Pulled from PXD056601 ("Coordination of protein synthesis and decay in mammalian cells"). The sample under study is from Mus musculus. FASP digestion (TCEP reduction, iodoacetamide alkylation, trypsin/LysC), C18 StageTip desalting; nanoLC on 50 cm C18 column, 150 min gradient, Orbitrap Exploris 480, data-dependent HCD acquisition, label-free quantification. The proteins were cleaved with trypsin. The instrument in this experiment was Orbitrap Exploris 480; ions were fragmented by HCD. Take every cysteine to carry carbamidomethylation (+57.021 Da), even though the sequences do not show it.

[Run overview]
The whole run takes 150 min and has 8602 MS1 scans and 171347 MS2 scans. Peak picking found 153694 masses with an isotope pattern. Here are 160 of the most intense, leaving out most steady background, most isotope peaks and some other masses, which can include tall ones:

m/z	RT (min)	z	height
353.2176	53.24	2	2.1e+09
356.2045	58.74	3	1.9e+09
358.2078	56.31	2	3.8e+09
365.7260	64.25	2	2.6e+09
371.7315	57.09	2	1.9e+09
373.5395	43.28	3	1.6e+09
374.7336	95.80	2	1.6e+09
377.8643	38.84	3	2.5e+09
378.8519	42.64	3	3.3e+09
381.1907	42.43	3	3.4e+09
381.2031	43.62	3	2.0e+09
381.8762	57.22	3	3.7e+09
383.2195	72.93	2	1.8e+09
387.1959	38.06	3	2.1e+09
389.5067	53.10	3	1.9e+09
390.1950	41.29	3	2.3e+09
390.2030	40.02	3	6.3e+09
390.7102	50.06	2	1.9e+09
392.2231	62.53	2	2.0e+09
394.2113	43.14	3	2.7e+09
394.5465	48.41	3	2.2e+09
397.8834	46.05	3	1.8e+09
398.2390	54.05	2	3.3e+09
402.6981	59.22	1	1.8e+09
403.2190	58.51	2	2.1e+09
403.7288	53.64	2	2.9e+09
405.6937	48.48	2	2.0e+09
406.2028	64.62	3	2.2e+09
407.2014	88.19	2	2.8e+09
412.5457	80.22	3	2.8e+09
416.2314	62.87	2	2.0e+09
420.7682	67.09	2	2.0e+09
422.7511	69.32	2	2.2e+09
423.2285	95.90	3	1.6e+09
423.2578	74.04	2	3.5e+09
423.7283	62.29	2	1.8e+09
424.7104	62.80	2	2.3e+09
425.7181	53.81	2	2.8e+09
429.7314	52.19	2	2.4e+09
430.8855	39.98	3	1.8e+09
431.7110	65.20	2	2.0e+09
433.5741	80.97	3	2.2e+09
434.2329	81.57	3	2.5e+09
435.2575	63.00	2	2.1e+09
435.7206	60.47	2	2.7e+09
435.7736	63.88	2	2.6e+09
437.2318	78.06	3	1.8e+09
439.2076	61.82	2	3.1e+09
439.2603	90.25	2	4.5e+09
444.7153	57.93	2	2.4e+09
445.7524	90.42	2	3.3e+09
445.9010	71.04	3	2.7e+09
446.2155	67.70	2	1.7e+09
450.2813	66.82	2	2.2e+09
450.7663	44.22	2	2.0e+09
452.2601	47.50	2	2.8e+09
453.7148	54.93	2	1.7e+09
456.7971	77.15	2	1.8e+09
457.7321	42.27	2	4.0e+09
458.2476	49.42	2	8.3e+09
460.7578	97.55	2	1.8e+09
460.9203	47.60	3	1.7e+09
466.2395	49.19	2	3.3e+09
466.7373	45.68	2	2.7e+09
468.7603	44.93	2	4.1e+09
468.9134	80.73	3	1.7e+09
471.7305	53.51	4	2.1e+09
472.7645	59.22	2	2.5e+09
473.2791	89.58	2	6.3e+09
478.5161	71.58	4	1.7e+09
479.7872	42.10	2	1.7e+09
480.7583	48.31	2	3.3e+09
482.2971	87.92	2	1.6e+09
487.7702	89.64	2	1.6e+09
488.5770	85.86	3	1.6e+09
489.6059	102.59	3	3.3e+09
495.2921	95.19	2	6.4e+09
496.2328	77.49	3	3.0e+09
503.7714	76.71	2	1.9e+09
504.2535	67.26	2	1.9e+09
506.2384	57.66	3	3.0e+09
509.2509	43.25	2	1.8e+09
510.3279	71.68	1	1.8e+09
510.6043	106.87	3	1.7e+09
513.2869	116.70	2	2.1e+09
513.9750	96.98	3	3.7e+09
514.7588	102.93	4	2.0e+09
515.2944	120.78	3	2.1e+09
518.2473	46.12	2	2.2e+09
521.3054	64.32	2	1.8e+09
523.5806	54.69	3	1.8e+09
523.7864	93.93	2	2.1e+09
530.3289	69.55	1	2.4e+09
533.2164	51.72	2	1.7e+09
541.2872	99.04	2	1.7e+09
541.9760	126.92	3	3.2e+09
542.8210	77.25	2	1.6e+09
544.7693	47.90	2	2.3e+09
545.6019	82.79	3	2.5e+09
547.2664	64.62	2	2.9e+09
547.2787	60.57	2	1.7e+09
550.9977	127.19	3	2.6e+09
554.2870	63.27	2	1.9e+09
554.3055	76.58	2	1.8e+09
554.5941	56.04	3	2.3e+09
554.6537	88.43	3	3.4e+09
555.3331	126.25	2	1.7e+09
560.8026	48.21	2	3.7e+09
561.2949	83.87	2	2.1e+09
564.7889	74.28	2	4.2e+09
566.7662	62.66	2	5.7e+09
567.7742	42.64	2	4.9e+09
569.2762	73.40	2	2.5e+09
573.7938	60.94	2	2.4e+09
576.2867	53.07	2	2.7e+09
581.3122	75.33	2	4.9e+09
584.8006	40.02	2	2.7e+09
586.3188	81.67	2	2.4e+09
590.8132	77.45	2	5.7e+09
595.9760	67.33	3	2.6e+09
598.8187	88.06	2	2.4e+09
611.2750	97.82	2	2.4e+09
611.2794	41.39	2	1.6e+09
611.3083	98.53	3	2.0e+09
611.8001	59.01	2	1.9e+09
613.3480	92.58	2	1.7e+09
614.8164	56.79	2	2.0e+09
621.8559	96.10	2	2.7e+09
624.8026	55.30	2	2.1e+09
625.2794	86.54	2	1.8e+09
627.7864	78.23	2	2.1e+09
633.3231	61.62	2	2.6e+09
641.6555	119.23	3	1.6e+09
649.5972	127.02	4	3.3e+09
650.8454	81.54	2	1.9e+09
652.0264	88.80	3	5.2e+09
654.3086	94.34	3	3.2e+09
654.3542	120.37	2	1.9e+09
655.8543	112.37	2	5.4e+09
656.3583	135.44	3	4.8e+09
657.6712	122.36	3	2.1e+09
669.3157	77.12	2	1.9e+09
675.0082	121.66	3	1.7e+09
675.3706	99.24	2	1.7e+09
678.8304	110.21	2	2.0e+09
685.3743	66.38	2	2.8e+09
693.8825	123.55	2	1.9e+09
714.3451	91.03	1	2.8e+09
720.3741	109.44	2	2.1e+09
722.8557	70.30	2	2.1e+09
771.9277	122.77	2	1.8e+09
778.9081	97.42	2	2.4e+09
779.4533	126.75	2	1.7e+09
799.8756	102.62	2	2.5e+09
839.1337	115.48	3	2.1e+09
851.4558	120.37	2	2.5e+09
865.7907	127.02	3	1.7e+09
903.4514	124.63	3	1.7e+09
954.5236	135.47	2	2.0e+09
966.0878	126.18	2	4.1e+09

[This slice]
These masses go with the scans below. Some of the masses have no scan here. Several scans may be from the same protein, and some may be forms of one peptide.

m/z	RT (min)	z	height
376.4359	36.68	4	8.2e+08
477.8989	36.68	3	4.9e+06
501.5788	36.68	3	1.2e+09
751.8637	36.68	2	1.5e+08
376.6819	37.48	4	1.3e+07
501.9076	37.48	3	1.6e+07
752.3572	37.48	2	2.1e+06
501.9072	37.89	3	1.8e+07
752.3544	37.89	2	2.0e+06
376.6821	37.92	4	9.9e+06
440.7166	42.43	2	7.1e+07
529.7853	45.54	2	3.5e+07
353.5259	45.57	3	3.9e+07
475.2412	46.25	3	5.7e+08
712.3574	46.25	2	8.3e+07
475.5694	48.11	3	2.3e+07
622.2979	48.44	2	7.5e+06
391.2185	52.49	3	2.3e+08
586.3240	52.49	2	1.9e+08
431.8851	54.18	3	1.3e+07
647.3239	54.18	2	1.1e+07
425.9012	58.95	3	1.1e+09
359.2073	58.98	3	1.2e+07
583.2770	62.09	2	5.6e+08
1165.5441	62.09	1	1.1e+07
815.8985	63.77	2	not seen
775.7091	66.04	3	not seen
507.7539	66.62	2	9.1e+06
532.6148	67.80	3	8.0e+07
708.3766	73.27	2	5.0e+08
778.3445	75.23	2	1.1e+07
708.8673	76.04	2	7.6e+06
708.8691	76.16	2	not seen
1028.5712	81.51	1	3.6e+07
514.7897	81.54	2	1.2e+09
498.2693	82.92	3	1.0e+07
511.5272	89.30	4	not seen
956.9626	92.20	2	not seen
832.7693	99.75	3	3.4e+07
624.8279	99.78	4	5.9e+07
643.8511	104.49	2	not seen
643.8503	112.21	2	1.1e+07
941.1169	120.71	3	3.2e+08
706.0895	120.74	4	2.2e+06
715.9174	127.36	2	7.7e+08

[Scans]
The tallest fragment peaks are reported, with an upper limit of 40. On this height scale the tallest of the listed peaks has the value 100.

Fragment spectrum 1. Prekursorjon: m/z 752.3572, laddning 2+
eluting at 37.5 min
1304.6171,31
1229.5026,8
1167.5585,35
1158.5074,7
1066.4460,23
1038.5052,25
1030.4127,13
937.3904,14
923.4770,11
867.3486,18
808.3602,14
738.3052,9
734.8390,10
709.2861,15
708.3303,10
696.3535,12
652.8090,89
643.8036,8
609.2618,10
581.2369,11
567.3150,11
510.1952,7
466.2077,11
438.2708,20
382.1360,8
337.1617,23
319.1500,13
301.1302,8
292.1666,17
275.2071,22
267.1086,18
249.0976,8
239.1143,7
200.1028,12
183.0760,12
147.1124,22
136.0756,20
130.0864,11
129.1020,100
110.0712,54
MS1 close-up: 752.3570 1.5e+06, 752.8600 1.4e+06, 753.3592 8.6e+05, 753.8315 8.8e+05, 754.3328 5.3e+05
Likeliest peptide: AQHEDQVEQ[Deamidated]YKK
Confidence: very high
Protein: Prelamin-A/C (Lmna, P48678)
What each peak is:
ion	m/z
H immonium	110.0712
y1-H2O	129.1020
y1-NH3	130.0864
Y immonium	136.0756
y1	147.1124
b2-NH3	183.0760
b2	200.1028
internal HE-CO	239.1143
internal HE-H2O	249.0976
internal HE	267.1086
y2	275.2071
internal YK	292.1666
b3-H2O	319.1500
b3	337.1617
internal HED	382.1360
y3	438.2708
b4	466.2077
internal QHED	510.1952
y4	567.3150
b5	581.2369
y10-H2O++	643.8036
y10++	652.8090
y5	696.3535
y11-NH3++	708.3303
b6	709.2861
b7	808.3602
y7	923.4770
b8	937.3904
y8	1038.5052
b9	1066.4460
y9	1167.5585
b10	1229.5026
y10	1304.6171

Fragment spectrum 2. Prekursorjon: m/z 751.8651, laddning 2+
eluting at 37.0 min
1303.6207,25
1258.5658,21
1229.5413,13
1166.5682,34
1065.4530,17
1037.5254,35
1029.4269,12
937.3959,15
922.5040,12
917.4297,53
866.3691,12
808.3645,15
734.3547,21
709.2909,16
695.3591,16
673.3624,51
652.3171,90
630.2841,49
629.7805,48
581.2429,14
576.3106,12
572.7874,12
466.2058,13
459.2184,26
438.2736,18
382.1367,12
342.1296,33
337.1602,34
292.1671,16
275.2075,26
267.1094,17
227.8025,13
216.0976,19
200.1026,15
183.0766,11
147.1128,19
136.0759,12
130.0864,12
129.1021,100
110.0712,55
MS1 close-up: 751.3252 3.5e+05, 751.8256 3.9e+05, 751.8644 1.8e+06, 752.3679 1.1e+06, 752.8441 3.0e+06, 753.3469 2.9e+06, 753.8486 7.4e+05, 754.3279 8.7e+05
Compared with scan 1, this peptide measures about 0.98 Da lighter. Shared peaks include scan 1's b4, b5, b6, b7, b8, y1, y2 and y3. Moved by the same mass: scan 1's b9 to 1065.4530, y5 to 695.3591, y7 to 922.5040, y8 to 1037.5254, y9 to 1166.5682.
Likeliest peptide: AQHEDQVEQYKK
Confidence: very high
Protein: Prelamin-A/C (Lmna, P48678)
What each peak is:
ion	m/z
H immonium	110.0712
y1-H2O	129.1021
y1-NH3	130.0864
Y immonium	136.0759
y1	147.1128
b2-NH3	183.0766
b2	200.1026
internal HE	267.1094
y2	275.2075
internal YK	292.1671
b3	337.1602
internal HED	382.1367
y3	438.2736
b4	466.2058
b5	581.2429
y10++	652.3171
y5	695.3591
b6	709.2909
b7	808.3645
y7	922.5040
b8	937.3959
y8	1037.5254
b9	1065.4530
y9	1166.5682
y10	1303.6207

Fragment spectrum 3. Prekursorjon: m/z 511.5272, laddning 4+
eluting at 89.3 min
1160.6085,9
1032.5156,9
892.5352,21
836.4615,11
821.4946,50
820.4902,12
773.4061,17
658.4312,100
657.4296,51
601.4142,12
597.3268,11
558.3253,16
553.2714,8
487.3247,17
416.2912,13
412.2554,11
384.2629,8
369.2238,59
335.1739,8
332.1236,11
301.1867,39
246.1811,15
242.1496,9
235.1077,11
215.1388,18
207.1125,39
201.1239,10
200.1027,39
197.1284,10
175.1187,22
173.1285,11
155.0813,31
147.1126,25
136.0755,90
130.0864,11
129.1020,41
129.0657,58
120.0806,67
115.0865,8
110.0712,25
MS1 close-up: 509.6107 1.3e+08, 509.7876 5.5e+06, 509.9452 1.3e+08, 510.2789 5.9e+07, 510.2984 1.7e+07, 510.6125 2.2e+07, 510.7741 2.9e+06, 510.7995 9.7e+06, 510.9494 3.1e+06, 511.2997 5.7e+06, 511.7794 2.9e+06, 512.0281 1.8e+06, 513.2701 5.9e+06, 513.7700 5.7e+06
Likeliest peptide: LEAALGEAKKQLQDEMLR
Confidence: low
Protein: Prelamin-A/C (Lmna, P48678), if the peptide is right
What each peak is:
ion	m/z
y1	175.1187
a2	215.1388
y13++	773.4061
y8	1032.5156
y9	1160.6085

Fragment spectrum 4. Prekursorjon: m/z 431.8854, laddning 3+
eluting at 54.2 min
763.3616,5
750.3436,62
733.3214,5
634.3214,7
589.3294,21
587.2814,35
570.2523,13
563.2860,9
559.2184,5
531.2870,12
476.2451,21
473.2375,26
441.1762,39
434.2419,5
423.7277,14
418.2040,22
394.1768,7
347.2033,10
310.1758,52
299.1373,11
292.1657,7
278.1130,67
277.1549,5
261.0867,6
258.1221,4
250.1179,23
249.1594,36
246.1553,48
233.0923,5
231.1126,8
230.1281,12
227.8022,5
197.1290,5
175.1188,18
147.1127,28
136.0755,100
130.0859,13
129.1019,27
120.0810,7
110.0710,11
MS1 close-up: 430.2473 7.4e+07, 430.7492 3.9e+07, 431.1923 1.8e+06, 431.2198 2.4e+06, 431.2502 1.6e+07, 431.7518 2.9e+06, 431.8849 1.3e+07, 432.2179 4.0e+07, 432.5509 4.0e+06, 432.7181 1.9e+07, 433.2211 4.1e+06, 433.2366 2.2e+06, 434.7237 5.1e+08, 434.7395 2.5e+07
Likeliest peptide: KAAYEAELGDAR
Confidence: very high
Protein: Prelamin-A/C (Lmna, P48678)
What each peak is:
ion	m/z
Y immonium	136.0755
y1	175.1188
y2	246.1553
y4	418.2040
b4	434.2419
y5	531.2870
b5	563.2860
b6	634.3214
b7	763.3616

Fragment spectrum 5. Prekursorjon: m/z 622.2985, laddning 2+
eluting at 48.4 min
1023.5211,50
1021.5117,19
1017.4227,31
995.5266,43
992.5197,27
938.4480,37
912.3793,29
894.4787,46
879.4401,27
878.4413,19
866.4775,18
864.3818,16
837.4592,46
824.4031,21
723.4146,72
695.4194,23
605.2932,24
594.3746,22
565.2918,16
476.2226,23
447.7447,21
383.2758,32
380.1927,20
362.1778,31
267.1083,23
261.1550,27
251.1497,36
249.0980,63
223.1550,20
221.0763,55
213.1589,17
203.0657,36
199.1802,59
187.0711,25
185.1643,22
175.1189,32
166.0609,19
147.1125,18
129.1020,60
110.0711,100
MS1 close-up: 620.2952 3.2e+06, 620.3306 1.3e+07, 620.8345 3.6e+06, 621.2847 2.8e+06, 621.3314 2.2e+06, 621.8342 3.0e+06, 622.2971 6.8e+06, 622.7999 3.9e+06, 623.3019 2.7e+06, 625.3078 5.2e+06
Likeliest peptide: LIRGPGENGEDS
Confidence: very high
Protein: Twinfilin-2 (Twf2, Q9Z0P5)
What each peak is:
ion	m/z
a2	199.1802
y2-H2O	203.0657
y2	221.0763
b3	383.2758
b9++	447.7447
b6	594.3746
a7	695.4194
b7	723.4146
b8	837.4592
b9	894.4787
a10	995.5266
y10	1017.4227
b10	1023.5211

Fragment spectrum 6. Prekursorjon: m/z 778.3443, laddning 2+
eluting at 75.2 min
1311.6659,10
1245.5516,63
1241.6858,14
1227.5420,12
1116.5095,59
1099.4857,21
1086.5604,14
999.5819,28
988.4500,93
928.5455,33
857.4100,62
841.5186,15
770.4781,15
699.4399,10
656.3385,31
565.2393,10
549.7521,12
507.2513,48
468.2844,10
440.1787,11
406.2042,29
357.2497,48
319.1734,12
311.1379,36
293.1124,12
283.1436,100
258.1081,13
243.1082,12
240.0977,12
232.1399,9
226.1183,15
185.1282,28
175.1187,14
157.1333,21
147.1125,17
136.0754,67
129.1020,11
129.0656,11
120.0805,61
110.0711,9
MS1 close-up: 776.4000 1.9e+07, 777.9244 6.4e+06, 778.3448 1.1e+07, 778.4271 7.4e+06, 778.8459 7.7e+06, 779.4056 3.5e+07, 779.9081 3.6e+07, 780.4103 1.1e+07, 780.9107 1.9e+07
Likeliest peptide: FYEQMN[Ammonia-loss]GPVTSGSR
Confidence: moderate
Protein: Elongation factor 1-delta (Eef1d, P57776), if the peptide is right
What each peak is:
ion	m/z
F immonium	120.0805
Y immonium	136.0754
y1	175.1187
internal EQ-H2O	240.0977
internal EQ	258.1081
a2	283.1436
internal YE	293.1124
b2	311.1379
y3	319.1734
y4	406.2042
b3	440.1787
y5	507.2513
y11-H2O++	549.7521
y9	857.4100
y10	988.4500
y11-NH3	1099.4857
y11	1116.5095
y12-H2O	1227.5420
y12	1245.5516

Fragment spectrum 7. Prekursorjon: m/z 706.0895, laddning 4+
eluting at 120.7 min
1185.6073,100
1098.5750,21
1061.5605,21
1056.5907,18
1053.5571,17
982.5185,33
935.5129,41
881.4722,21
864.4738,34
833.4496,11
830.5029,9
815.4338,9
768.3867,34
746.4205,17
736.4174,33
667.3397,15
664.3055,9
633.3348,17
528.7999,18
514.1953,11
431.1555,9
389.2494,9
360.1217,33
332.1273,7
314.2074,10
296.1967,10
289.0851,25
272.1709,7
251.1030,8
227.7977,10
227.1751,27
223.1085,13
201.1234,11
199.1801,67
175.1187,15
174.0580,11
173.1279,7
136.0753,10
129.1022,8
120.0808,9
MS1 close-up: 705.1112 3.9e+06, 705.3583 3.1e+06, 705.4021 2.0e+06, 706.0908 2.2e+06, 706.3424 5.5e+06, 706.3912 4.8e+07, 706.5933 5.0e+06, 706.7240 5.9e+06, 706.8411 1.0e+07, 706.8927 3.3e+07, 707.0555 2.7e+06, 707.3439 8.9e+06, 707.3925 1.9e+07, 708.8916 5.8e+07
Likeliest peptide: SSILLDVKPWDDETDMAQLETCVR
Confidence: low
Protein: Elongation factor 1-delta (Eef1d, P57776), if the peptide is right
What each peak is:
ion	m/z
y1	175.1187
y5	664.3055
Likely co-fragmented peptide: AREYLISLDPENLTLLEK/3 at m/z 706.39, with b5 633.3348, b6 746.4205, y7 830.5029, b7 833.4496, y9 1056.5907, b9 1061.5605

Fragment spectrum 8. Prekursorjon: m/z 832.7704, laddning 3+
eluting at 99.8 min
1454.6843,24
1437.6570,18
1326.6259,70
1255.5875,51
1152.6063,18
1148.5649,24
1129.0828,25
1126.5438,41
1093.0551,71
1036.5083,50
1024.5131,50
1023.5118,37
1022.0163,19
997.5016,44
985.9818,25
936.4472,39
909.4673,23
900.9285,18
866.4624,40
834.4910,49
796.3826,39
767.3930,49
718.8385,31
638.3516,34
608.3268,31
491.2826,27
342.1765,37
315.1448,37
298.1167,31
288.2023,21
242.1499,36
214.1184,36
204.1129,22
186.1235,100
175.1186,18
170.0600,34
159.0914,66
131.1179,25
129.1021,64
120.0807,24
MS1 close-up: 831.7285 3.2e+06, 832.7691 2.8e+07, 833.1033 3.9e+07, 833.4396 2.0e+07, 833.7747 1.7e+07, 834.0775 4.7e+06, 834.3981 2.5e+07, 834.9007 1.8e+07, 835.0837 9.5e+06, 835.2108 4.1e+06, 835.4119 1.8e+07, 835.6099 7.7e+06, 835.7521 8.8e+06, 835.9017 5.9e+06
Likeliest peptide: LQTLKEELDFQKNIYSEELR
Confidence: high
Protein: Prelamin-A/C (Lmna, P48678)
What each peak is:
ion	m/z
F immonium	120.0807
y1	175.1186
b2	242.1499
y2	288.2023
y6	796.3826
y7	909.4673
y8	1023.5118

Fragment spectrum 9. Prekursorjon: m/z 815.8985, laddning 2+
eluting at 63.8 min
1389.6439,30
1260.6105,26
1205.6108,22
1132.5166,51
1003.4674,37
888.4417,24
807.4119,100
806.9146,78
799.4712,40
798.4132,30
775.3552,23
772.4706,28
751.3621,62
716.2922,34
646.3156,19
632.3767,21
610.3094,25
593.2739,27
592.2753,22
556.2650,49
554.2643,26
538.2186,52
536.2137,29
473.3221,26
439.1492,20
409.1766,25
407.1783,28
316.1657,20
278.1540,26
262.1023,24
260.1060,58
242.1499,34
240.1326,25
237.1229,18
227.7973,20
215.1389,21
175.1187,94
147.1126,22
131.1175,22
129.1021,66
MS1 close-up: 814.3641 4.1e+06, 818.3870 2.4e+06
Likeliest peptide: LQEKEDLQ[Deamidated]ELNDR
Confidence: very high
Protein: Prelamin-A/C (Lmna, P48678)
What each peak is:
ion	m/z
y1	175.1187
b2	242.1499
y5	646.3156
y6	775.3552
y7	888.4417
y8	1003.4674
y9	1132.5166
y10	1260.6105
y11	1389.6439

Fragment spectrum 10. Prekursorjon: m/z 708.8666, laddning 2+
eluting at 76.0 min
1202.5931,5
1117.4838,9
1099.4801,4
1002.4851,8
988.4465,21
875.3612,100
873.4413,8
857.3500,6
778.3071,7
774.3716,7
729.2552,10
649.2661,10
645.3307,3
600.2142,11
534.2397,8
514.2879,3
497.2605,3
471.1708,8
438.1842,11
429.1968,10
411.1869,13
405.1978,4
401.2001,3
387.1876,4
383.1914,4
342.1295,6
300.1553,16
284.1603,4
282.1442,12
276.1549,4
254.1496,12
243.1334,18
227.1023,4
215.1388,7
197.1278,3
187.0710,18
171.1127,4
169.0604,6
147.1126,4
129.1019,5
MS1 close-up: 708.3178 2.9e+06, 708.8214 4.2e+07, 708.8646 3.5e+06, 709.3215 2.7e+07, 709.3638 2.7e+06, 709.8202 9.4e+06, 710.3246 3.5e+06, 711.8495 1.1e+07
Likeliest peptide: ITSLEVEN[Deamidated]QNLR
Confidence: very low
Next best: ITSLEVENQ[Deamidated]NLR, very low; ITSLEVENQN[Deamidated]LR, very low
Protein: Elongation factor 1-delta (Eef1d, P57776)
What each peak is under the best match:
ion	m/z
b2-H2O	197.1278
b2	215.1388
b3-H2O	284.1603
y5	645.3307
y6	774.3716
y7	873.4413
y8	1002.4851
y10	1202.5931

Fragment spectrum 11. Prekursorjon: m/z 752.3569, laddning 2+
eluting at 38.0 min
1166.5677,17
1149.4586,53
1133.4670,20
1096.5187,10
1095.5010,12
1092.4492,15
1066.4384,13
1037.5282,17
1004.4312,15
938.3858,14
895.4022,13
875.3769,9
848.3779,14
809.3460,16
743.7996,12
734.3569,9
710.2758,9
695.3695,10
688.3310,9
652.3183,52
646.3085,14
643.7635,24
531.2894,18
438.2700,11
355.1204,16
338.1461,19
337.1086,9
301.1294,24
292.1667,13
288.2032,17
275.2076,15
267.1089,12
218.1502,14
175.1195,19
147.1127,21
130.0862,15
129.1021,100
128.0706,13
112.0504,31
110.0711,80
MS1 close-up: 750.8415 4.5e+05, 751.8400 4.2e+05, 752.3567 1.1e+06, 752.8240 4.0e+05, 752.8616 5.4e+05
Same precursor as scan 1 and at about the same time. A modification may sit on another residue here, which would move the fragments between the two sites. Shared peaks include scan 1's b9, y1, y2 and y3.
Likeliest peptide: AQ[Deamidated]HEDQVEQYKK
Confidence: very high
Protein: Prelamin-A/C (Lmna, P48678)
What each peak is:
ion	m/z
H immonium	110.0711
y1-H2O	129.1021
y1-NH3	130.0862
y1	147.1127
y2	275.2076
b3	338.1461
y3	438.2700
y10++	652.3183
y5	695.3695
b6	710.2758
b7	809.3460
b8	938.3858
y8	1037.5282
b9	1066.4384
y9	1166.5677

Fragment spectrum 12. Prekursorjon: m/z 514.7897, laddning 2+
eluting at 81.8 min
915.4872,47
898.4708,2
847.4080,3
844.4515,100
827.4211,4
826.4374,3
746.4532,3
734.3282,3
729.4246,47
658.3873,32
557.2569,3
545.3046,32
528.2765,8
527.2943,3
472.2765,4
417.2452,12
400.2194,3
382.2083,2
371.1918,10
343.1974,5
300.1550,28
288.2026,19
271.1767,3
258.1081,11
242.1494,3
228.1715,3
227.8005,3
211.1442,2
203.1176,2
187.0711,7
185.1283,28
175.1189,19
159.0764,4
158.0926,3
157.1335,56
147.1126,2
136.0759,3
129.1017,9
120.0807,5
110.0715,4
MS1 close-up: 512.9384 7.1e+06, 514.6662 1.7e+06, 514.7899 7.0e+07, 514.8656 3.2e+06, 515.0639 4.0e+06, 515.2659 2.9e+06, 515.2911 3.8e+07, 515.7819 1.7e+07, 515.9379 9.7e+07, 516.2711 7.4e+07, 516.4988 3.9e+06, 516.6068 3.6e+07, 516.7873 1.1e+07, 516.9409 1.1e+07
Likeliest peptide: LADALQELR
Confidence: very high
Protein: Prelamin-A/C (Lmna, P48678)
What each peak is:
ion	m/z
a2	157.1335
y1-NH3	158.0926
internal AD-CO	159.0764
y1	175.1189
b2	185.1283
internal AD	187.0711
internal LQ	242.1494
internal QE	258.1081
y2-NH3	271.1767
y2	288.2026
b3	300.1550
a4	343.1974
b4	371.1918
y3-NH3	400.2194
y3	417.2452
y4-H2O	527.2943
y4-NH3	528.2765
y4	545.3046
y5	658.3873
y6	729.4246
y7-H2O	826.4374
y7-NH3	827.4211
y7	844.4515
y8	915.4872

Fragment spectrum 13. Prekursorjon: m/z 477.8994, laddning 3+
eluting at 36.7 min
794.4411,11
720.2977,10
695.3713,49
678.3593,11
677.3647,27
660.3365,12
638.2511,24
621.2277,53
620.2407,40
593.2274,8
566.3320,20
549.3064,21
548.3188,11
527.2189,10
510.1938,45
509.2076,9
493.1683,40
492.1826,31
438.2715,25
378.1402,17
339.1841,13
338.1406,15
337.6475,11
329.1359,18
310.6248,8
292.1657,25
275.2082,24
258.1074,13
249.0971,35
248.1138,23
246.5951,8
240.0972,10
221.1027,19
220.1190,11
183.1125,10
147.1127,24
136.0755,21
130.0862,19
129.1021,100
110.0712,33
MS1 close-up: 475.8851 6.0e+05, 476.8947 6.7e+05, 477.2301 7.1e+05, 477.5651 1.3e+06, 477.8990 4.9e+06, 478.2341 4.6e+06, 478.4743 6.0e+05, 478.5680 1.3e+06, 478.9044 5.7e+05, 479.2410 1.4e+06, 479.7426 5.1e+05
Against scan 2, this peptide measures about 71.04 Da lighter. The two peak together, so the shorter may have broken off the longer in the ion source. The peaks in common include scan 2's y1, y2, y3 and y5. Shifted by that mass: scan 2's b5 to 510.1938 (b4 here), b6 to 638.2511 (b5 here).
Likeliest peptide: QHEDQVEQYKK
Confidence: very high
Protein: Prelamin-A/C (Lmna, P48678)
What each peak is:
ion	m/z
H immonium	110.0712
y1-H2O	129.1021
y1-NH3	130.0862
Y immonium	136.0755
y1	147.1127
internal EQ-H2O	240.0972
b4-H2O++	246.5951
b2-H2O	248.1138
b2-NH3	249.0971
internal EQ	258.1074
y2	275.2082
internal YK	292.1657
b5-H2O++	310.6248
y5-H2O++	339.1841
b3-NH3	378.1402
y3	438.2715
b4-H2O	492.1826
b4-NH3	493.1683
b4	510.1938
y4-H2O	548.3188
y4-NH3	549.3064
y4	566.3320
b5-H2O	620.2407
b5-NH3	621.2277
b5	638.2511
y5-H2O	677.3647
y5	695.3713
b6-NH3	720.2977
y6	794.4411

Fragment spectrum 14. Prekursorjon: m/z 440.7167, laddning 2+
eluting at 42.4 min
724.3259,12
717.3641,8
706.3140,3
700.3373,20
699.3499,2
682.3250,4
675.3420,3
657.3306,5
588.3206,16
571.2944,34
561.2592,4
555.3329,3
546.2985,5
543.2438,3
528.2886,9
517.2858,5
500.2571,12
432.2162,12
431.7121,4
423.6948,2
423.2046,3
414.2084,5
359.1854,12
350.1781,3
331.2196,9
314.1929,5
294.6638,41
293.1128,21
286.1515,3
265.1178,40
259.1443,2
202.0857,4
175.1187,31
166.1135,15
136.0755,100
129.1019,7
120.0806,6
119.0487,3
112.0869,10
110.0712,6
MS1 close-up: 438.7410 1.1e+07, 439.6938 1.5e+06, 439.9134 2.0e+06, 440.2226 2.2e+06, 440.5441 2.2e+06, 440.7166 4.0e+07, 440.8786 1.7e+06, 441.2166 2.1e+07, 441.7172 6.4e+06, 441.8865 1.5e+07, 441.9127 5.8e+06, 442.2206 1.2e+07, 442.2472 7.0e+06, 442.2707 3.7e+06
Likeliest peptide: YEGAERR
Confidence: moderate
Next best: YEAGERR, very low
Protein: a variant or close relative of Elongation factor 1-delta (Eef1d, P57776), if the peptide is right
What each peak is under the best match:
ion	m/z
R-NH3 immonium	112.0869
Y immonium	136.0755
y1	175.1187
a2	265.1178
y5-NH3++	286.1515
b2	293.1128
y5++	294.6638
y2-NH3	314.1929
y2	331.2196
y6-H2O++	350.1781
y6++	359.1854
internal GAER	414.2084
precursor-H2O++	431.7121
y5-NH3	571.2944
y5	588.3206
y6-H2O	699.3499
y6-NH3	700.3373
b6	706.3140
y6	717.3641

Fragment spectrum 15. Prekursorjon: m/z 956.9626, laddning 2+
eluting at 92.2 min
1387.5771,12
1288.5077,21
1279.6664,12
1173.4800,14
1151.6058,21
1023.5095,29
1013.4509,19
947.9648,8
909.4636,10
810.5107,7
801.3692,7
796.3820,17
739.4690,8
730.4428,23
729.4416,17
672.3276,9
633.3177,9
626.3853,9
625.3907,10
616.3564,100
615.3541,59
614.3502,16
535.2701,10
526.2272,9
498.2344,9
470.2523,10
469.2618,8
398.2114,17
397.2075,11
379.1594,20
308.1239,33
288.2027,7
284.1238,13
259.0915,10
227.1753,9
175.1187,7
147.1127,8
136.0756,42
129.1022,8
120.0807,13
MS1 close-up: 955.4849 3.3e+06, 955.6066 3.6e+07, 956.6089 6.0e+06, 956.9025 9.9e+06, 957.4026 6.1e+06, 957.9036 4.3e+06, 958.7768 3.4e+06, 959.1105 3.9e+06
Against scan 8, the neutral mass is about 583.38 Da lighter. Recurring here: scan 8's y1, y2, y6, y7 and y8.
Likeliest peptide: EELDFQKNIYSEELR
Confidence: very high
Protein: Prelamin-A/C (Lmna, P48678)
What each peak is:
ion	m/z
F immonium	120.0807
Y immonium	136.0756
y1	175.1187
b2	259.0915
y2	288.2027
y5	633.3177
y6	796.3820
y7	909.4636
precursor-H2O++	947.9648
y8	1023.5095
y9	1151.6058
y10	1279.6664
Likely co-fragmented peptide: SGYAFVDCPDEHWAMK/2 at m/z 956.90, with y1 147.1127, b3 308.1239, b4 379.1594, b5 526.2272, y4 535.2701, y5 672.3276, y6 801.3692, y8 1013.4509, y9 1173.4800, y10 1288.5077, y11 1387.5771

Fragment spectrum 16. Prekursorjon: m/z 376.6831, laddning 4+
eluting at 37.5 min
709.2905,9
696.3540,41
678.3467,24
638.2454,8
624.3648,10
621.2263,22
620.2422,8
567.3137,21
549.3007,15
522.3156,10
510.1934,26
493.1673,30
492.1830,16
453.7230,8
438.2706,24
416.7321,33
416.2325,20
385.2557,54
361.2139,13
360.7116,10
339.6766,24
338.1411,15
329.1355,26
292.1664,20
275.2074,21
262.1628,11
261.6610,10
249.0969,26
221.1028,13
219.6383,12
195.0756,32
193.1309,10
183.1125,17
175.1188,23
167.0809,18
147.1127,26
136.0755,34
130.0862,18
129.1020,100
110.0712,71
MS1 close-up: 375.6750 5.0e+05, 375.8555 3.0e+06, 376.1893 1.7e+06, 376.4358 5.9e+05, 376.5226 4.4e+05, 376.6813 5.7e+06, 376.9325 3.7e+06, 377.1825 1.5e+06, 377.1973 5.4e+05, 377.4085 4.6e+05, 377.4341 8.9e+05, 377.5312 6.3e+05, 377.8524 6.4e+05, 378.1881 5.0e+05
The same neutral mass as scan 1, in a different charge state and at about the same time. Shared peaks include that scan's b6, y1, y2, y3, y4 and y5.
Likeliest peptide: AQHEDQVEQ[Deamidated]YKK
Confidence: very high
Protein: Prelamin-A/C (Lmna, P48678)
What each peak is:
ion	m/z
H immonium	110.0712
y1-H2O	129.1020
y1-NH3	130.0862
Y immonium	136.0755
y1	147.1127
y3++	219.6383
y2	275.2074
y5-H2O++	339.6766
y3	438.2706
internal QHED	510.1934
y4-H2O	549.3007
y4	567.3137
y5-H2O	678.3467
y5	696.3540
b6	709.2905

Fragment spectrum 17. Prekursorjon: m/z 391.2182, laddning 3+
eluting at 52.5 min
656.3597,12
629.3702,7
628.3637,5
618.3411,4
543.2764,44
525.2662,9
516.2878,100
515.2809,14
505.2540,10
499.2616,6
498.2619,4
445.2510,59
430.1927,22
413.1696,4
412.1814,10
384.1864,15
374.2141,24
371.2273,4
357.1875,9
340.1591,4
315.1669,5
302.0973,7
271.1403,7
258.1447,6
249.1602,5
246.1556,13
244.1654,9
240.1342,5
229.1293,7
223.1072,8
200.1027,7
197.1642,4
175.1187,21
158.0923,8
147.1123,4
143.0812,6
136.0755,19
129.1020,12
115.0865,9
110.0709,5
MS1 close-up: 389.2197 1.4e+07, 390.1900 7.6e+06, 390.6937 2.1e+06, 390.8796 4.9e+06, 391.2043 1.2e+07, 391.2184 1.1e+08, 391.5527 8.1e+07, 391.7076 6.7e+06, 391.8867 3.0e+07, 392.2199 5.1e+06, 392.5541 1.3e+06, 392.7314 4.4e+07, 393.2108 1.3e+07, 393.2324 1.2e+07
Likeliest peptide: KEGDLLAAQAR
Confidence: very high
Protein: Prelamin-A/C (Lmna, P48678)
What each peak is:
ion	m/z
internal AA-CO	115.0865
internal AA	143.0812
y1-NH3	158.0923
y1	175.1187
internal AQ	200.1027
y2-NH3	229.1293
b2-H2O	240.1342
y2	246.1556
b2	258.1447
internal AAQ	271.1403
internal EGD	302.0973
b3	315.1669
y3-NH3	357.1875
y3	374.2141
b4-H2O	412.1814
b4-NH3	413.1696
b4	430.1927
y4	445.2510
a5	515.2809
y5	516.2878
b5-H2O	525.2662
b5	543.2764
a6	628.3637
y6	629.3702
b6	656.3597

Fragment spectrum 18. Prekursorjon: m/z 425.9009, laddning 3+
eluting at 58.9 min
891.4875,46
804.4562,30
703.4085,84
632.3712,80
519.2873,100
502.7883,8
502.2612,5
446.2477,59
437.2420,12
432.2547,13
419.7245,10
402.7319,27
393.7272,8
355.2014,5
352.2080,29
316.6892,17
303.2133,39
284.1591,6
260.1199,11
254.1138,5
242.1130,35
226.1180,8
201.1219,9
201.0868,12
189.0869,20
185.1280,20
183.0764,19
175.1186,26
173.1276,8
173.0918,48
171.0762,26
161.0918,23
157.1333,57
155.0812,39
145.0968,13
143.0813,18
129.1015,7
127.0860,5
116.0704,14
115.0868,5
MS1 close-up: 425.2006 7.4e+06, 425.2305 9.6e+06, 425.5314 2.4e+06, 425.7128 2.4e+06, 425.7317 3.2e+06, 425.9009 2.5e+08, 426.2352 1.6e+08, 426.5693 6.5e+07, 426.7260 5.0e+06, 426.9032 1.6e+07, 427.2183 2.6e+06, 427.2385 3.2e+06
Likeliest peptide: EAALSTALSEKR
Confidence: very high
Protein: Prelamin-A/C (Lmna, P48678)
What each peak is:
ion	m/z
internal AA-CO	115.0868
internal AA	143.0813
internal AL-CO	157.1333
internal ST-CO	161.0918
internal ST-H2O	171.0762
a2	173.0918
internal LS-CO	173.1276
y1	175.1186
b2-H2O	183.0764
internal AL	185.1280
internal ST	189.0869
b2	201.0868
internal LS	201.1219
b3-H2O	254.1138
y2	303.2133
y5++	316.6892
y6++	352.2080
y7-H2O++	393.7272
y7++	402.7319
y3	432.2547
y8-H2O++	437.2420
y8++	446.2477
y4-NH3	502.2612
y9++	502.7883
y4	519.2873
y5	632.3712
y6	703.4085
y7	804.4562
y8	891.4875

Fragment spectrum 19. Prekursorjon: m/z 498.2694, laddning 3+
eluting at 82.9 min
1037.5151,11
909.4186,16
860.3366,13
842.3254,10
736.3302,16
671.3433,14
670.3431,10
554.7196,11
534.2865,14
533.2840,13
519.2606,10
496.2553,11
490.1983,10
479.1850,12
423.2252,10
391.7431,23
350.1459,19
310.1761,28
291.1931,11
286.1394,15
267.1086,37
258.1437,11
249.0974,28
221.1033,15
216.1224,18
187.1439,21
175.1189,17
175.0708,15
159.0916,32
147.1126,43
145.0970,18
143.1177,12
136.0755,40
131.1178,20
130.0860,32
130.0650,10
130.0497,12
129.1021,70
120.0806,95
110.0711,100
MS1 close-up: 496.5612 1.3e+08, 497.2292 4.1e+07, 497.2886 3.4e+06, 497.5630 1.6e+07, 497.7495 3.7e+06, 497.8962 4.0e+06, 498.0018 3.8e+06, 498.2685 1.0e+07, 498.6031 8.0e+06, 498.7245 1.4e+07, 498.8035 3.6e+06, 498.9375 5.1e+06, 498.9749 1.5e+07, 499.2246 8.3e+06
Likeliest peptide: LQTLKEELDFQ[Deamidated]K
Confidence: moderate
Protein: Prelamin-A/C (Lmna, P48678), if the peptide is right
What each peak is:
ion	m/z
F immonium	120.0806
y1-H2O	129.1021
y1-NH3	130.0860
y1	147.1126
y2-H2O	258.1437
y3	423.2252
y8++	519.2606
y7	909.4186
y8	1037.5151

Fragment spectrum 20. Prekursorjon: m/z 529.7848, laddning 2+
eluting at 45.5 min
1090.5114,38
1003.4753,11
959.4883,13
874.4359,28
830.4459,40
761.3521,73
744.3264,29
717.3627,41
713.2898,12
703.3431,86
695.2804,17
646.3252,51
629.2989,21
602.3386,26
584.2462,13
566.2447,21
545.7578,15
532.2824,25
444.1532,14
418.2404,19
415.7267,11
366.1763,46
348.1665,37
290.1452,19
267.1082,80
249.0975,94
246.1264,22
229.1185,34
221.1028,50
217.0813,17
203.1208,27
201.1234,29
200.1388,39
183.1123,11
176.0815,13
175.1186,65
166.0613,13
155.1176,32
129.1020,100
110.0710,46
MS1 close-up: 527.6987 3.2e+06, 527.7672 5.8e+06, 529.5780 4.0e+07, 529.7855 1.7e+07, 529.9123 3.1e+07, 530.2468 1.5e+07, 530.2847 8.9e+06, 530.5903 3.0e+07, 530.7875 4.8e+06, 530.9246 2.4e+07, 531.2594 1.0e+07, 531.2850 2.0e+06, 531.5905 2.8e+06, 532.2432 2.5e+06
Likeliest peptide: VEIDNGKQR
Confidence: very high
Protein: Prelamin-A/C (Lmna, P48678)
What each peak is:
ion	m/z
y1	175.1186
a2	201.1234
b2	229.1185
y7++	415.7267
y5	602.3386
y6	717.3627
y7	830.4459
y8	959.4883

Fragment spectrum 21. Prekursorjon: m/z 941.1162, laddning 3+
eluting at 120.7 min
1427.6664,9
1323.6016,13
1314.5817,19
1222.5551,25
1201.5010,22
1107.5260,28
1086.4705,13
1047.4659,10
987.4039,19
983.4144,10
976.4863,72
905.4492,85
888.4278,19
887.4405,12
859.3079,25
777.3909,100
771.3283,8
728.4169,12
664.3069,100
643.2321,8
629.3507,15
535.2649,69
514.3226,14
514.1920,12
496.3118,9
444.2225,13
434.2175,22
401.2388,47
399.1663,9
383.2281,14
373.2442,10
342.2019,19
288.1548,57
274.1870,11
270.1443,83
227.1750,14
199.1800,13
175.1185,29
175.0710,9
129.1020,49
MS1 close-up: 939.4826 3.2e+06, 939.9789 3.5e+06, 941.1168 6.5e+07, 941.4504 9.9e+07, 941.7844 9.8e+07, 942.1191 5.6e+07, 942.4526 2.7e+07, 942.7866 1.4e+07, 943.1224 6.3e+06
Likeliest peptide: SSILLDVKPWDDETDMAQLETCVR
Confidence: very high
Protein: Elongation factor 1-delta (Eef1d, P57776)
What each peak is:
ion	m/z
b2	175.0710
y1	175.1185
internal IL-CO	199.1800
internal IL	227.1750
b3-H2O	270.1443
y2	274.1870
b3	288.1548
internal LLD	342.2019
a4	373.2442
b4-H2O	383.2281
internal PWD	399.1663
b4	401.2388
y3	434.2175
y7-H2O++	444.2225
b5-H2O	496.3118
internal PWDD	514.1920
b5	514.3226
y4	535.2649
b6	629.3507
internal PWDDE	643.2321
y5	664.3069
b7	728.4169
y6	777.3909
y7-H2O	887.4405
y7-NH3	888.4278
y7	905.4492
y8	976.4863
y16++	983.4144
y17++	1047.4659
y9	1107.5260
y10	1222.5551
y11	1323.6016

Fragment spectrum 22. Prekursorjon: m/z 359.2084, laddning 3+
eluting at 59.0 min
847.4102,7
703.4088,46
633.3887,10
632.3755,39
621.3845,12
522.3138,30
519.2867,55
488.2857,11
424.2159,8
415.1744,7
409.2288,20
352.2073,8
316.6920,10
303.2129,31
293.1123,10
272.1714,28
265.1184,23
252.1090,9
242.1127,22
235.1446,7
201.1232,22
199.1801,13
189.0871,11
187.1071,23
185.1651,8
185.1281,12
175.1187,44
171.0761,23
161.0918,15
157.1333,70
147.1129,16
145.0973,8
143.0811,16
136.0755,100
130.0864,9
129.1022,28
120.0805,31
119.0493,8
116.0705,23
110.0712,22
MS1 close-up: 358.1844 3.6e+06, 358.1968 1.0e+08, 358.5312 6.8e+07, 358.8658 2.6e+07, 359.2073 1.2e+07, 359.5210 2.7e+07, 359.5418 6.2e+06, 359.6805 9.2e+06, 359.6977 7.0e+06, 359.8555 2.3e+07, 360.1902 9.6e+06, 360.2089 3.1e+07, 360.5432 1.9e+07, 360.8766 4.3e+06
Compared with scan 18, this peptide measures about 200.08 Da lighter. The peaks in common include that scan's y1, y2, y4, y5, y5++, y6 and y6++.
Likeliest peptide: ALSTALSEKR
Confidence: very high
Protein: Prelamin-A/C (Lmna, P48678)
What each peak is:
ion	m/z
a2	157.1333
y1	175.1187
b2	185.1281
y2	303.2129
y5++	316.6920
y6++	352.2073
y4	519.2867
y5	632.3755
y6	703.4088

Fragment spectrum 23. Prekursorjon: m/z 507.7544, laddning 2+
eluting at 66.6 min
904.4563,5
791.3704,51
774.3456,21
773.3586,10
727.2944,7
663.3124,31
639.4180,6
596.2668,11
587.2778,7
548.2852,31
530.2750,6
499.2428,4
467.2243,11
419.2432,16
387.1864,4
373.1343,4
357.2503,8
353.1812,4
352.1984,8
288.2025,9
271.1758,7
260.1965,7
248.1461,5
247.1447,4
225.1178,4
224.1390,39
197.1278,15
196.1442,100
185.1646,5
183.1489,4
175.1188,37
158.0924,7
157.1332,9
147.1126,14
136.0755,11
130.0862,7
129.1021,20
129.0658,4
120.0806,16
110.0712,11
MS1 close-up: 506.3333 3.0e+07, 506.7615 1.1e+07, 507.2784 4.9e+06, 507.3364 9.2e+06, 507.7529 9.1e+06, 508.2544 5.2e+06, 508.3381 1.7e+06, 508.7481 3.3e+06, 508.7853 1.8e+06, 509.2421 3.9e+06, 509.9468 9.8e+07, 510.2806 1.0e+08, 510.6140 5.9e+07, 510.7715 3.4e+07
Likeliest peptide: none found

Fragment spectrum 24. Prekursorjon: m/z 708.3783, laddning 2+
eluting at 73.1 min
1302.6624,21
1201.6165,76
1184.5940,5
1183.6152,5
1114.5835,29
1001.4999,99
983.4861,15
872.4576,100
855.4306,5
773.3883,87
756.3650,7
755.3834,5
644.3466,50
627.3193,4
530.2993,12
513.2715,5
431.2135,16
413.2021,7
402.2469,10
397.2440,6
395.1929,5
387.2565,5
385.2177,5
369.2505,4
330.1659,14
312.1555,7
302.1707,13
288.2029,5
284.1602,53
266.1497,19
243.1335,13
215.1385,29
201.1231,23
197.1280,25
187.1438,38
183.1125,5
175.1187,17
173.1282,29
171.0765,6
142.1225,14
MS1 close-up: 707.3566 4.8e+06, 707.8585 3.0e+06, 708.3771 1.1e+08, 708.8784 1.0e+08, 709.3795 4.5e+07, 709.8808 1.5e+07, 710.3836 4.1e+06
Likeliest peptide: ITSLEVENQNLR
Confidence: very high
Protein: Elongation factor 1-delta (Eef1d, P57776)
What each peak is:
ion	m/z
internal SL-CO	173.1282
y1	175.1187
internal SL-H2O	183.1125
a2	187.1438
b2-H2O	197.1280
internal SL	201.1231
b2	215.1385
internal LE	243.1335
b3-H2O	284.1602
y2	288.2029
b3	302.1707
internal SLE-H2O	312.1555
internal SLE	330.1659
y3-NH3	385.2177
b4-H2O	397.2440
y3	402.2469
internal TSLE	431.2135
y4	530.2993
y5-NH3	627.3193
y5	644.3466
y6-H2O	755.3834
y6-NH3	756.3650
y6	773.3883
y7-NH3	855.4306
y7	872.4576
y8-H2O	983.4861
y8	1001.4999
y9	1114.5835
y10-H2O	1183.6152
y10-NH3	1184.5940
y10	1201.6165
y11	1302.6624

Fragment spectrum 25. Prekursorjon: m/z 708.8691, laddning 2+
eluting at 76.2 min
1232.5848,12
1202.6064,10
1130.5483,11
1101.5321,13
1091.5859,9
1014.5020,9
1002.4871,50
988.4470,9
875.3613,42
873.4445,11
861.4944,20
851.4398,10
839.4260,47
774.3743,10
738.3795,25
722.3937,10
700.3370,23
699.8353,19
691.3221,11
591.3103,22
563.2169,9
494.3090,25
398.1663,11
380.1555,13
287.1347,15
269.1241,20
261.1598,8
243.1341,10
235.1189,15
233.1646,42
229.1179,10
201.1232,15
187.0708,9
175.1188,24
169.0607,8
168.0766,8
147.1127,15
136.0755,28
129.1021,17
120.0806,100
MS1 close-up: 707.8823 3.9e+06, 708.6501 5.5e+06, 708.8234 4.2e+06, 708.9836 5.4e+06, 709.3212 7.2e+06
Likeliest peptide: ITSLEVEN[Deamidated]QNLR
Confidence: very low
Next best: ITSLEVENQ[Deamidated]NLR, very low; ITSLEVENQN[Deamidated]LR, very low
Protein: Elongation factor 1-delta (Eef1d, P57776)
What each peak is under the best match:
ion	m/z
y1	175.1188
y6	774.3743
y7	873.4445
y8	1002.4871
y10	1202.6064

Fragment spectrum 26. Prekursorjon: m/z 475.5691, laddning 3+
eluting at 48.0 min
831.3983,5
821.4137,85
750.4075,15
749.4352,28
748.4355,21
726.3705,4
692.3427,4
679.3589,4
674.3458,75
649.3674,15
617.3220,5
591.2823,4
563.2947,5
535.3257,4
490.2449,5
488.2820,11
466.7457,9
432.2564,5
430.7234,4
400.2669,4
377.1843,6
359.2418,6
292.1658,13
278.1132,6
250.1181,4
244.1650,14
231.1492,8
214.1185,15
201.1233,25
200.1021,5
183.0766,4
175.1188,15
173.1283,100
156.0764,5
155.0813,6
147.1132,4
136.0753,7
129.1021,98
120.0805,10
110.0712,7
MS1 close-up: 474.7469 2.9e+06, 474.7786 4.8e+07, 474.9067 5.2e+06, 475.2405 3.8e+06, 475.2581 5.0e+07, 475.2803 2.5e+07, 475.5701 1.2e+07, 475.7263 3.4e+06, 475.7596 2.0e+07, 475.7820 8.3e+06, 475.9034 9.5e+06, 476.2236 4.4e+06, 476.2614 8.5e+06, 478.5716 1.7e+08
Likeliest peptide: ATAPQTQ[Deamidated]HVSPMR
Confidence: very low
Next best: ATAPQ[Deamidated]TQHVSPMR, very low; GPQGKGHAEMAVSR, very low
Protein: Elongation factor 1-delta (Eef1d, P57776), if the peptide is right
What each peak is under the best match:
ion	m/z
H immonium	110.0712
b2-H2O	155.0813
y1	175.1188
y4	490.2449
y10++	591.2823
y6	726.3705

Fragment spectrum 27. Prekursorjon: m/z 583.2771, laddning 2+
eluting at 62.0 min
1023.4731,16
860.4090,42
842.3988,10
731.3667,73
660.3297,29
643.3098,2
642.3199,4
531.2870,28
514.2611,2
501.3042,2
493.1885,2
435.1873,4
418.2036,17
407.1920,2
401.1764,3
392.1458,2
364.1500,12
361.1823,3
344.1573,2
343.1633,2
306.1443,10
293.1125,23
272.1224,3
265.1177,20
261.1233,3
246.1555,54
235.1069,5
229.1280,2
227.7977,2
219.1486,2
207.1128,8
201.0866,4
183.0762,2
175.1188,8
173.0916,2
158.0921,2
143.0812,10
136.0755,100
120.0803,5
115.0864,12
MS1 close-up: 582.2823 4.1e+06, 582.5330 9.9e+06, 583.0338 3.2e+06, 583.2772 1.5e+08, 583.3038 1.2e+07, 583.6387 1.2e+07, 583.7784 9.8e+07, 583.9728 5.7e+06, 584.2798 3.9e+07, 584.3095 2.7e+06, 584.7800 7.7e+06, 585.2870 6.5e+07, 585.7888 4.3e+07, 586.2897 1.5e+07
Relative to scan 4, the neutral mass is about 128.09 Da lighter. Shared peaks include that scan's y1, y2, y4 and y5. Moved by the same mass: that scan's b4 to 306.1443 (b3 here), b5 to 435.1873 (b4 here).
Likeliest peptide: AAYEAELGDAR
Confidence: very high
Protein: Prelamin-A/C (Lmna, P48678)
What each peak is:
ion	m/z
a2	115.0864
Y immonium	136.0755
b2	143.0812
y1-NH3	158.0921
internal EA-CO	173.0916
y1	175.1188
internal EA-H2O	183.0762
internal EA	201.0866
internal AY-CO	207.1128
y2-NH3	229.1280
internal AY	235.1069
y2	246.1555
internal YE-CO	265.1177
internal YE	293.1125
b3	306.1443
y3-NH3	344.1573
y3	361.1823
internal AYE	364.1500
y4-NH3	401.1764
a4	407.1920
y4	418.2036
b4	435.1873
internal YEAE	493.1885
y5-NH3	514.2611
y5	531.2870
y6-H2O	642.3199
y6-NH3	643.3098
y6	660.3297
y7	731.3667
y8-H2O	842.3988
y8	860.4090
y9	1023.4731

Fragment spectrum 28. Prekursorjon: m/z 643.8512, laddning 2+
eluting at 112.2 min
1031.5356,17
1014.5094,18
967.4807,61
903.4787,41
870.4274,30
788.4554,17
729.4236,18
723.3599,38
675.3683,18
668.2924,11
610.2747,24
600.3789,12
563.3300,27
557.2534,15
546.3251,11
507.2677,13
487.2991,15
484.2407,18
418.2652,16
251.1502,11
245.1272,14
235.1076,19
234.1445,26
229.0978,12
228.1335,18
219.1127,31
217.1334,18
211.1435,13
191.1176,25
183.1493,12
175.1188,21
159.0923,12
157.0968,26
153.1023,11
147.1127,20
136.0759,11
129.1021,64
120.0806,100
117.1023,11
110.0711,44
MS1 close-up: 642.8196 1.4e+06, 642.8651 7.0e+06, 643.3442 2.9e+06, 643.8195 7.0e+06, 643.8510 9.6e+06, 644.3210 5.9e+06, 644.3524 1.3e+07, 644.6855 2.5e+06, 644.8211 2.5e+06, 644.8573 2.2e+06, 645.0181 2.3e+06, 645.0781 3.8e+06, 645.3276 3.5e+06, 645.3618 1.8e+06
Likeliest peptide: GVVQDLQ[Deamidated]QAISK
Confidence: high
Protein: Elongation factor 1-delta (Eef1d, P57776)
What each peak is:
ion	m/z
a2	129.1021
y1	147.1127
b2	157.0968
y2	234.1445
y4	418.2652
y9-H2O++	507.2677
y5	546.3251
y6	675.3683
b7-H2O	723.3599
y7	788.4554
y8	903.4787
y9-NH3	1014.5094
y9	1031.5356

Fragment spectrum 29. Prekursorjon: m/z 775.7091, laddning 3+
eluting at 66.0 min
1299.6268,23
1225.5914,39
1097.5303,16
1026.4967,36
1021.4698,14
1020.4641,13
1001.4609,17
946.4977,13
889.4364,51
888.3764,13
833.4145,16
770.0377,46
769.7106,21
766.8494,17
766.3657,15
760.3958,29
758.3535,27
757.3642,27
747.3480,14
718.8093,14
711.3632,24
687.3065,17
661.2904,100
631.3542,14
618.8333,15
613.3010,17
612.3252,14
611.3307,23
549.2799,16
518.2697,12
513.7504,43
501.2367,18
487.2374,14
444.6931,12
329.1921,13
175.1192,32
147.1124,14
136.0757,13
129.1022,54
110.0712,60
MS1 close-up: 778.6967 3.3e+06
Likeliest peptide: QSAERN[Deamidated]SNLVGAAHEELQQSR
Confidence: moderate
Next best: QSAERNSN[Deamidated]LVGAAHEELQQSR, very low; Q[Deamidated]SAERNSNLVGAAHEELQQSR, very low
Protein: Prelamin-A/C (Lmna, P48678)
What each peak is under the best match:
ion	m/z
H immonium	110.0712
y1	175.1192
b8++	444.6931
b9++	501.2367
y8++	513.7504
y4	518.2697
y11++	613.3010
y5	631.3542
b6	687.3065
y6	760.3958
precursor-H2O+++	769.7106
precursor-NH3+++	770.0377
b8	888.3764
y7	889.4364
b9	1001.4609
y8	1026.4967
y9	1097.5303
y11	1225.5914
b13	1299.6268

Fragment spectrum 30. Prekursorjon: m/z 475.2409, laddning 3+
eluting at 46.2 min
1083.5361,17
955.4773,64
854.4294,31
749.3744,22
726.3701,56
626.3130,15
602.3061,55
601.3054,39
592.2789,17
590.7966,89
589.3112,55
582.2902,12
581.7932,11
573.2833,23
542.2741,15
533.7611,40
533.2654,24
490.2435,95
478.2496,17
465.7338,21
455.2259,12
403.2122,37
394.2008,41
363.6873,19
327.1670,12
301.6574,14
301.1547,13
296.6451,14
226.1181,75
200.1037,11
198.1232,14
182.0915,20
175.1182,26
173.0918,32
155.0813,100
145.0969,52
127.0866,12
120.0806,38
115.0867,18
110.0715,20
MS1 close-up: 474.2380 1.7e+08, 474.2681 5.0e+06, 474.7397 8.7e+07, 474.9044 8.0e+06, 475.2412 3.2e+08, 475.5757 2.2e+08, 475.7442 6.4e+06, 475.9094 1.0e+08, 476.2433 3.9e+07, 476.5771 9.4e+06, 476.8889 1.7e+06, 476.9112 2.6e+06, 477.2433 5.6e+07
Likeliest peptide: ATAPQTQHVSPMR
Confidence: very high
Protein: Elongation factor 1-delta (Eef1d, P57776)
What each peak is:
ion	m/z
H immonium	110.0715
a2	145.0969
b2-H2O	155.0813
b2	173.0918
y1	175.1182
b3-H2O	226.1181
internal PQT	327.1670
y6++	363.6873
y10+++	394.2008
y3	403.2122
internal PQTQ	455.2259
y4	490.2435
y9-H2O++	533.2654
y9-NH3++	533.7611
y9++	542.2741
y10-H2O++	581.7932
y10-NH3++	582.2902
y5	589.3112
y10++	590.7966
internal PQTQH	592.2789
y11++	626.3130
y6	726.3701
y7	854.4294
y8	955.4773
y9	1083.5361

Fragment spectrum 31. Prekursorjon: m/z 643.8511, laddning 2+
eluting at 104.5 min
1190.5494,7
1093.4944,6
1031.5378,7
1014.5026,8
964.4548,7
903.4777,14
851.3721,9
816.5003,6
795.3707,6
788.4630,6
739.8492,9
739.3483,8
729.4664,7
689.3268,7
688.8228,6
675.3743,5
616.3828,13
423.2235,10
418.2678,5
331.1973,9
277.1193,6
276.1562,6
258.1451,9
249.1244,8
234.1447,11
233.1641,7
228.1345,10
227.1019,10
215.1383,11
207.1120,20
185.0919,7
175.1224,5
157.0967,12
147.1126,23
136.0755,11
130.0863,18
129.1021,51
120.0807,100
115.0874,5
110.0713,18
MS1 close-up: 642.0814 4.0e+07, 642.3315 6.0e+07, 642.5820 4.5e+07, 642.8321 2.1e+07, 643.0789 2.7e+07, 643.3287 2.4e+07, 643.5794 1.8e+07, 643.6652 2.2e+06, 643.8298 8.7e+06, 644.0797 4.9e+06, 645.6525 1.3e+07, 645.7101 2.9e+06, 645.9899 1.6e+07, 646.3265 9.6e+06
Same precursor as scan 28, but 8 min earlier. A modification may sit on another residue here, which would move the fragments between the two sites. The peaks in common include scan 28's b2, y1, y2, y4, y6, y7, y8 and y9.
Likeliest peptide: GVVQDLQQ[Deamidated]AISK
Confidence: low
Next best: GVVQDLQ[Deamidated]QAISK, low
Protein: Elongation factor 1-delta (Eef1d, P57776)
What each peak is under the best match:
ion	m/z
a2	129.1021
y1-NH3	130.0863
y1	147.1126
b2	157.0967
y2	234.1447
y4	418.2678
y6	675.3743
y7	788.4630
y8	903.4777
y9-NH3	1014.5026
y9	1031.5378

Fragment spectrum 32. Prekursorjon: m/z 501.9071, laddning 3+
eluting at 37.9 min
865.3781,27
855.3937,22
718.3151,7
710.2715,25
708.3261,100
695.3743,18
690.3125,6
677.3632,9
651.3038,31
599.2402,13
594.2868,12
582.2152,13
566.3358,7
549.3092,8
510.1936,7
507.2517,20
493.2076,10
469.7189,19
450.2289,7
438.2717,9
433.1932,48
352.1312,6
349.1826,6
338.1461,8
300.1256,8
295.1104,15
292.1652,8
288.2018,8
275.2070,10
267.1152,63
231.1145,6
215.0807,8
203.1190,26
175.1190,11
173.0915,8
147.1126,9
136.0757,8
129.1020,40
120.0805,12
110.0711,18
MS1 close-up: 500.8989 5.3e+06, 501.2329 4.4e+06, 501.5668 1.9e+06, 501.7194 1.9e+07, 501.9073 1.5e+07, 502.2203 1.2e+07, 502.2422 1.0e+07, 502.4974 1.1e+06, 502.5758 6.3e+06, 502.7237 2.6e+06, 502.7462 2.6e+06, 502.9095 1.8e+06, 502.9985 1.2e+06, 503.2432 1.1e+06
Same neutral mass as scan 11, at another charge and at about the same time. The peaks in common include scan 11's b3, b6, y1, y2, y3 and y5.
Likeliest peptide: AQ[Deamidated]HEDQVEQYKK
Confidence: high
Protein: Prelamin-A/C (Lmna, P48678)
What each peak is:
ion	m/z
H immonium	110.0711
y1-H2O	129.1020
Y immonium	136.0757
y1	147.1126
a2	173.0915
y2	275.2070
b3	338.1461
y3	438.2717
internal HEDQ	510.1936
y4-NH3	549.3092
y4	566.3358
b5	582.2152
y5-H2O	677.3632
y5	695.3743
y11-NH3++	708.3261
b6	710.2715

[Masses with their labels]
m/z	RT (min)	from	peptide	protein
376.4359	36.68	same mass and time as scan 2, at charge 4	AQHEDQVEQYKK	Lmna
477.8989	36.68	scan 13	QHEDQVEQYKK	Lmna
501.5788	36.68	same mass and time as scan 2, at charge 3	AQHEDQVEQYKK	Lmna
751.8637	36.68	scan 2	AQHEDQVEQYKK	Lmna
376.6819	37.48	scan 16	AQHEDQVEQ[Deamidated]YKK	Lmna
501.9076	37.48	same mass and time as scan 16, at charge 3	AQHEDQVEQ[Deamidated]YKK	Lmna
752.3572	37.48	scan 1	AQHEDQVEQ[Deamidated]YKK	Lmna
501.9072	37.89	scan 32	AQ[Deamidated]HEDQVEQYKK	Lmna
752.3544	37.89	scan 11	AQ[Deamidated]HEDQVEQYKK	Lmna
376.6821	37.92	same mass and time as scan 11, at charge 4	AQ[Deamidated]HEDQVEQYKK	Lmna
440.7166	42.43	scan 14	YEGAERR (uncertain)	a variant or close relative of Eef1d, if the peptide is right
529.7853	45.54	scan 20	VEIDNGKQR	Lmna
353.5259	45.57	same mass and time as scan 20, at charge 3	VEIDNGKQR	Lmna
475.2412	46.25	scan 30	ATAPQTQHVSPMR	Eef1d
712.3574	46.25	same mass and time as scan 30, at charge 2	ATAPQTQHVSPMR	Eef1d
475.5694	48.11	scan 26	ATAPQTQ[Deamidated]HVSPMR (only a guess)	Eef1d, if the peptide is right
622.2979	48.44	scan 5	LIRGPGENGEDS	Twf2
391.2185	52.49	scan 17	KEGDLLAAQAR	Lmna
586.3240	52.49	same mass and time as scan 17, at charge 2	KEGDLLAAQAR	Lmna
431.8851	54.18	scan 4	KAAYEAELGDAR	Lmna
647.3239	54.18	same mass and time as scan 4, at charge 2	KAAYEAELGDAR	Lmna
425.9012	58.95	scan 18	EAALSTALSEKR	Lmna
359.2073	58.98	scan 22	ALSTALSEKR	Lmna
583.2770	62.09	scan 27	AAYEAELGDAR	Lmna
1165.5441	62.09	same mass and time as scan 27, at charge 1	AAYEAELGDAR	Lmna
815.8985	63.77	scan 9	LQEKEDLQ[Deamidated]ELNDR	Lmna
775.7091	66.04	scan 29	QSAERN[Deamidated]SNLVGAAHEELQQSR (site uncertain)	Lmna
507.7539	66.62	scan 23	not assigned	-
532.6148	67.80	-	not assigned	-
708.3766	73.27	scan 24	ITSLEVENQNLR	Eef1d
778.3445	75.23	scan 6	FYEQMN[Ammonia-loss]GPVTSGSR (uncertain)	Eef1d, if the peptide is right
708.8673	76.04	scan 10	ITSLEVEN[Deamidated]QNLR (site uncertain)	Eef1d
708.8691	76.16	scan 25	ITSLEVEN[Deamidated]QNLR (site uncertain)	Eef1d
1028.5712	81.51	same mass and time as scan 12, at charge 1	LADALQELR	Lmna
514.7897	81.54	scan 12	LADALQELR	Lmna
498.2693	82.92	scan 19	LQTLKEELDFQ[Deamidated]K (uncertain)	Lmna, if the peptide is right
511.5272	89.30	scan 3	LEAALGEAKKQLQDEMLR (uncertain)	Lmna, if the peptide is right
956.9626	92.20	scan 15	EELDFQKNIYSEELR	Lmna
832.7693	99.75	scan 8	LQTLKEELDFQKNIYSEELR	Lmna
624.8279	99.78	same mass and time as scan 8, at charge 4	LQTLKEELDFQKNIYSEELR	Lmna
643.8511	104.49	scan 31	GVVQDLQQ[Deamidated]AISK (site uncertain)	Eef1d
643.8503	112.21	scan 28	GVVQDLQ[Deamidated]QAISK	Eef1d
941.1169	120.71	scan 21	SSILLDVKPWDDETDMAQLETCVR	Eef1d
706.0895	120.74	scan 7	SSILLDVKPWDDETDMAQLETCVR (uncertain)	Eef1d, if the peptide is right
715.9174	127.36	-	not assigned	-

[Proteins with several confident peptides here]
- Scans 1, 2, 4, 8, 9, 11, 12, 13, 15, 16, 17, 18, 20, 22, 27, 29 and 32: 13 peptides of Prelamin-A/C (Lmna, P48678). These scans cover residues 29-41, 78-89, 123-133, 145-156, 197-216, 227-235, 241-261 and 276-296 of its 665 residues. Scans 3 and 19 may belong here too.
- Scans 10, 21, 24, 25, 28, 30 and 31: 4 peptides of Elongation factor 1-delta (Eef1d, P57776). These scans cover residues 84-107, 124-136 and 196-219 of its 281 residues. Scans 6, 7, 14 and 26 may belong here too.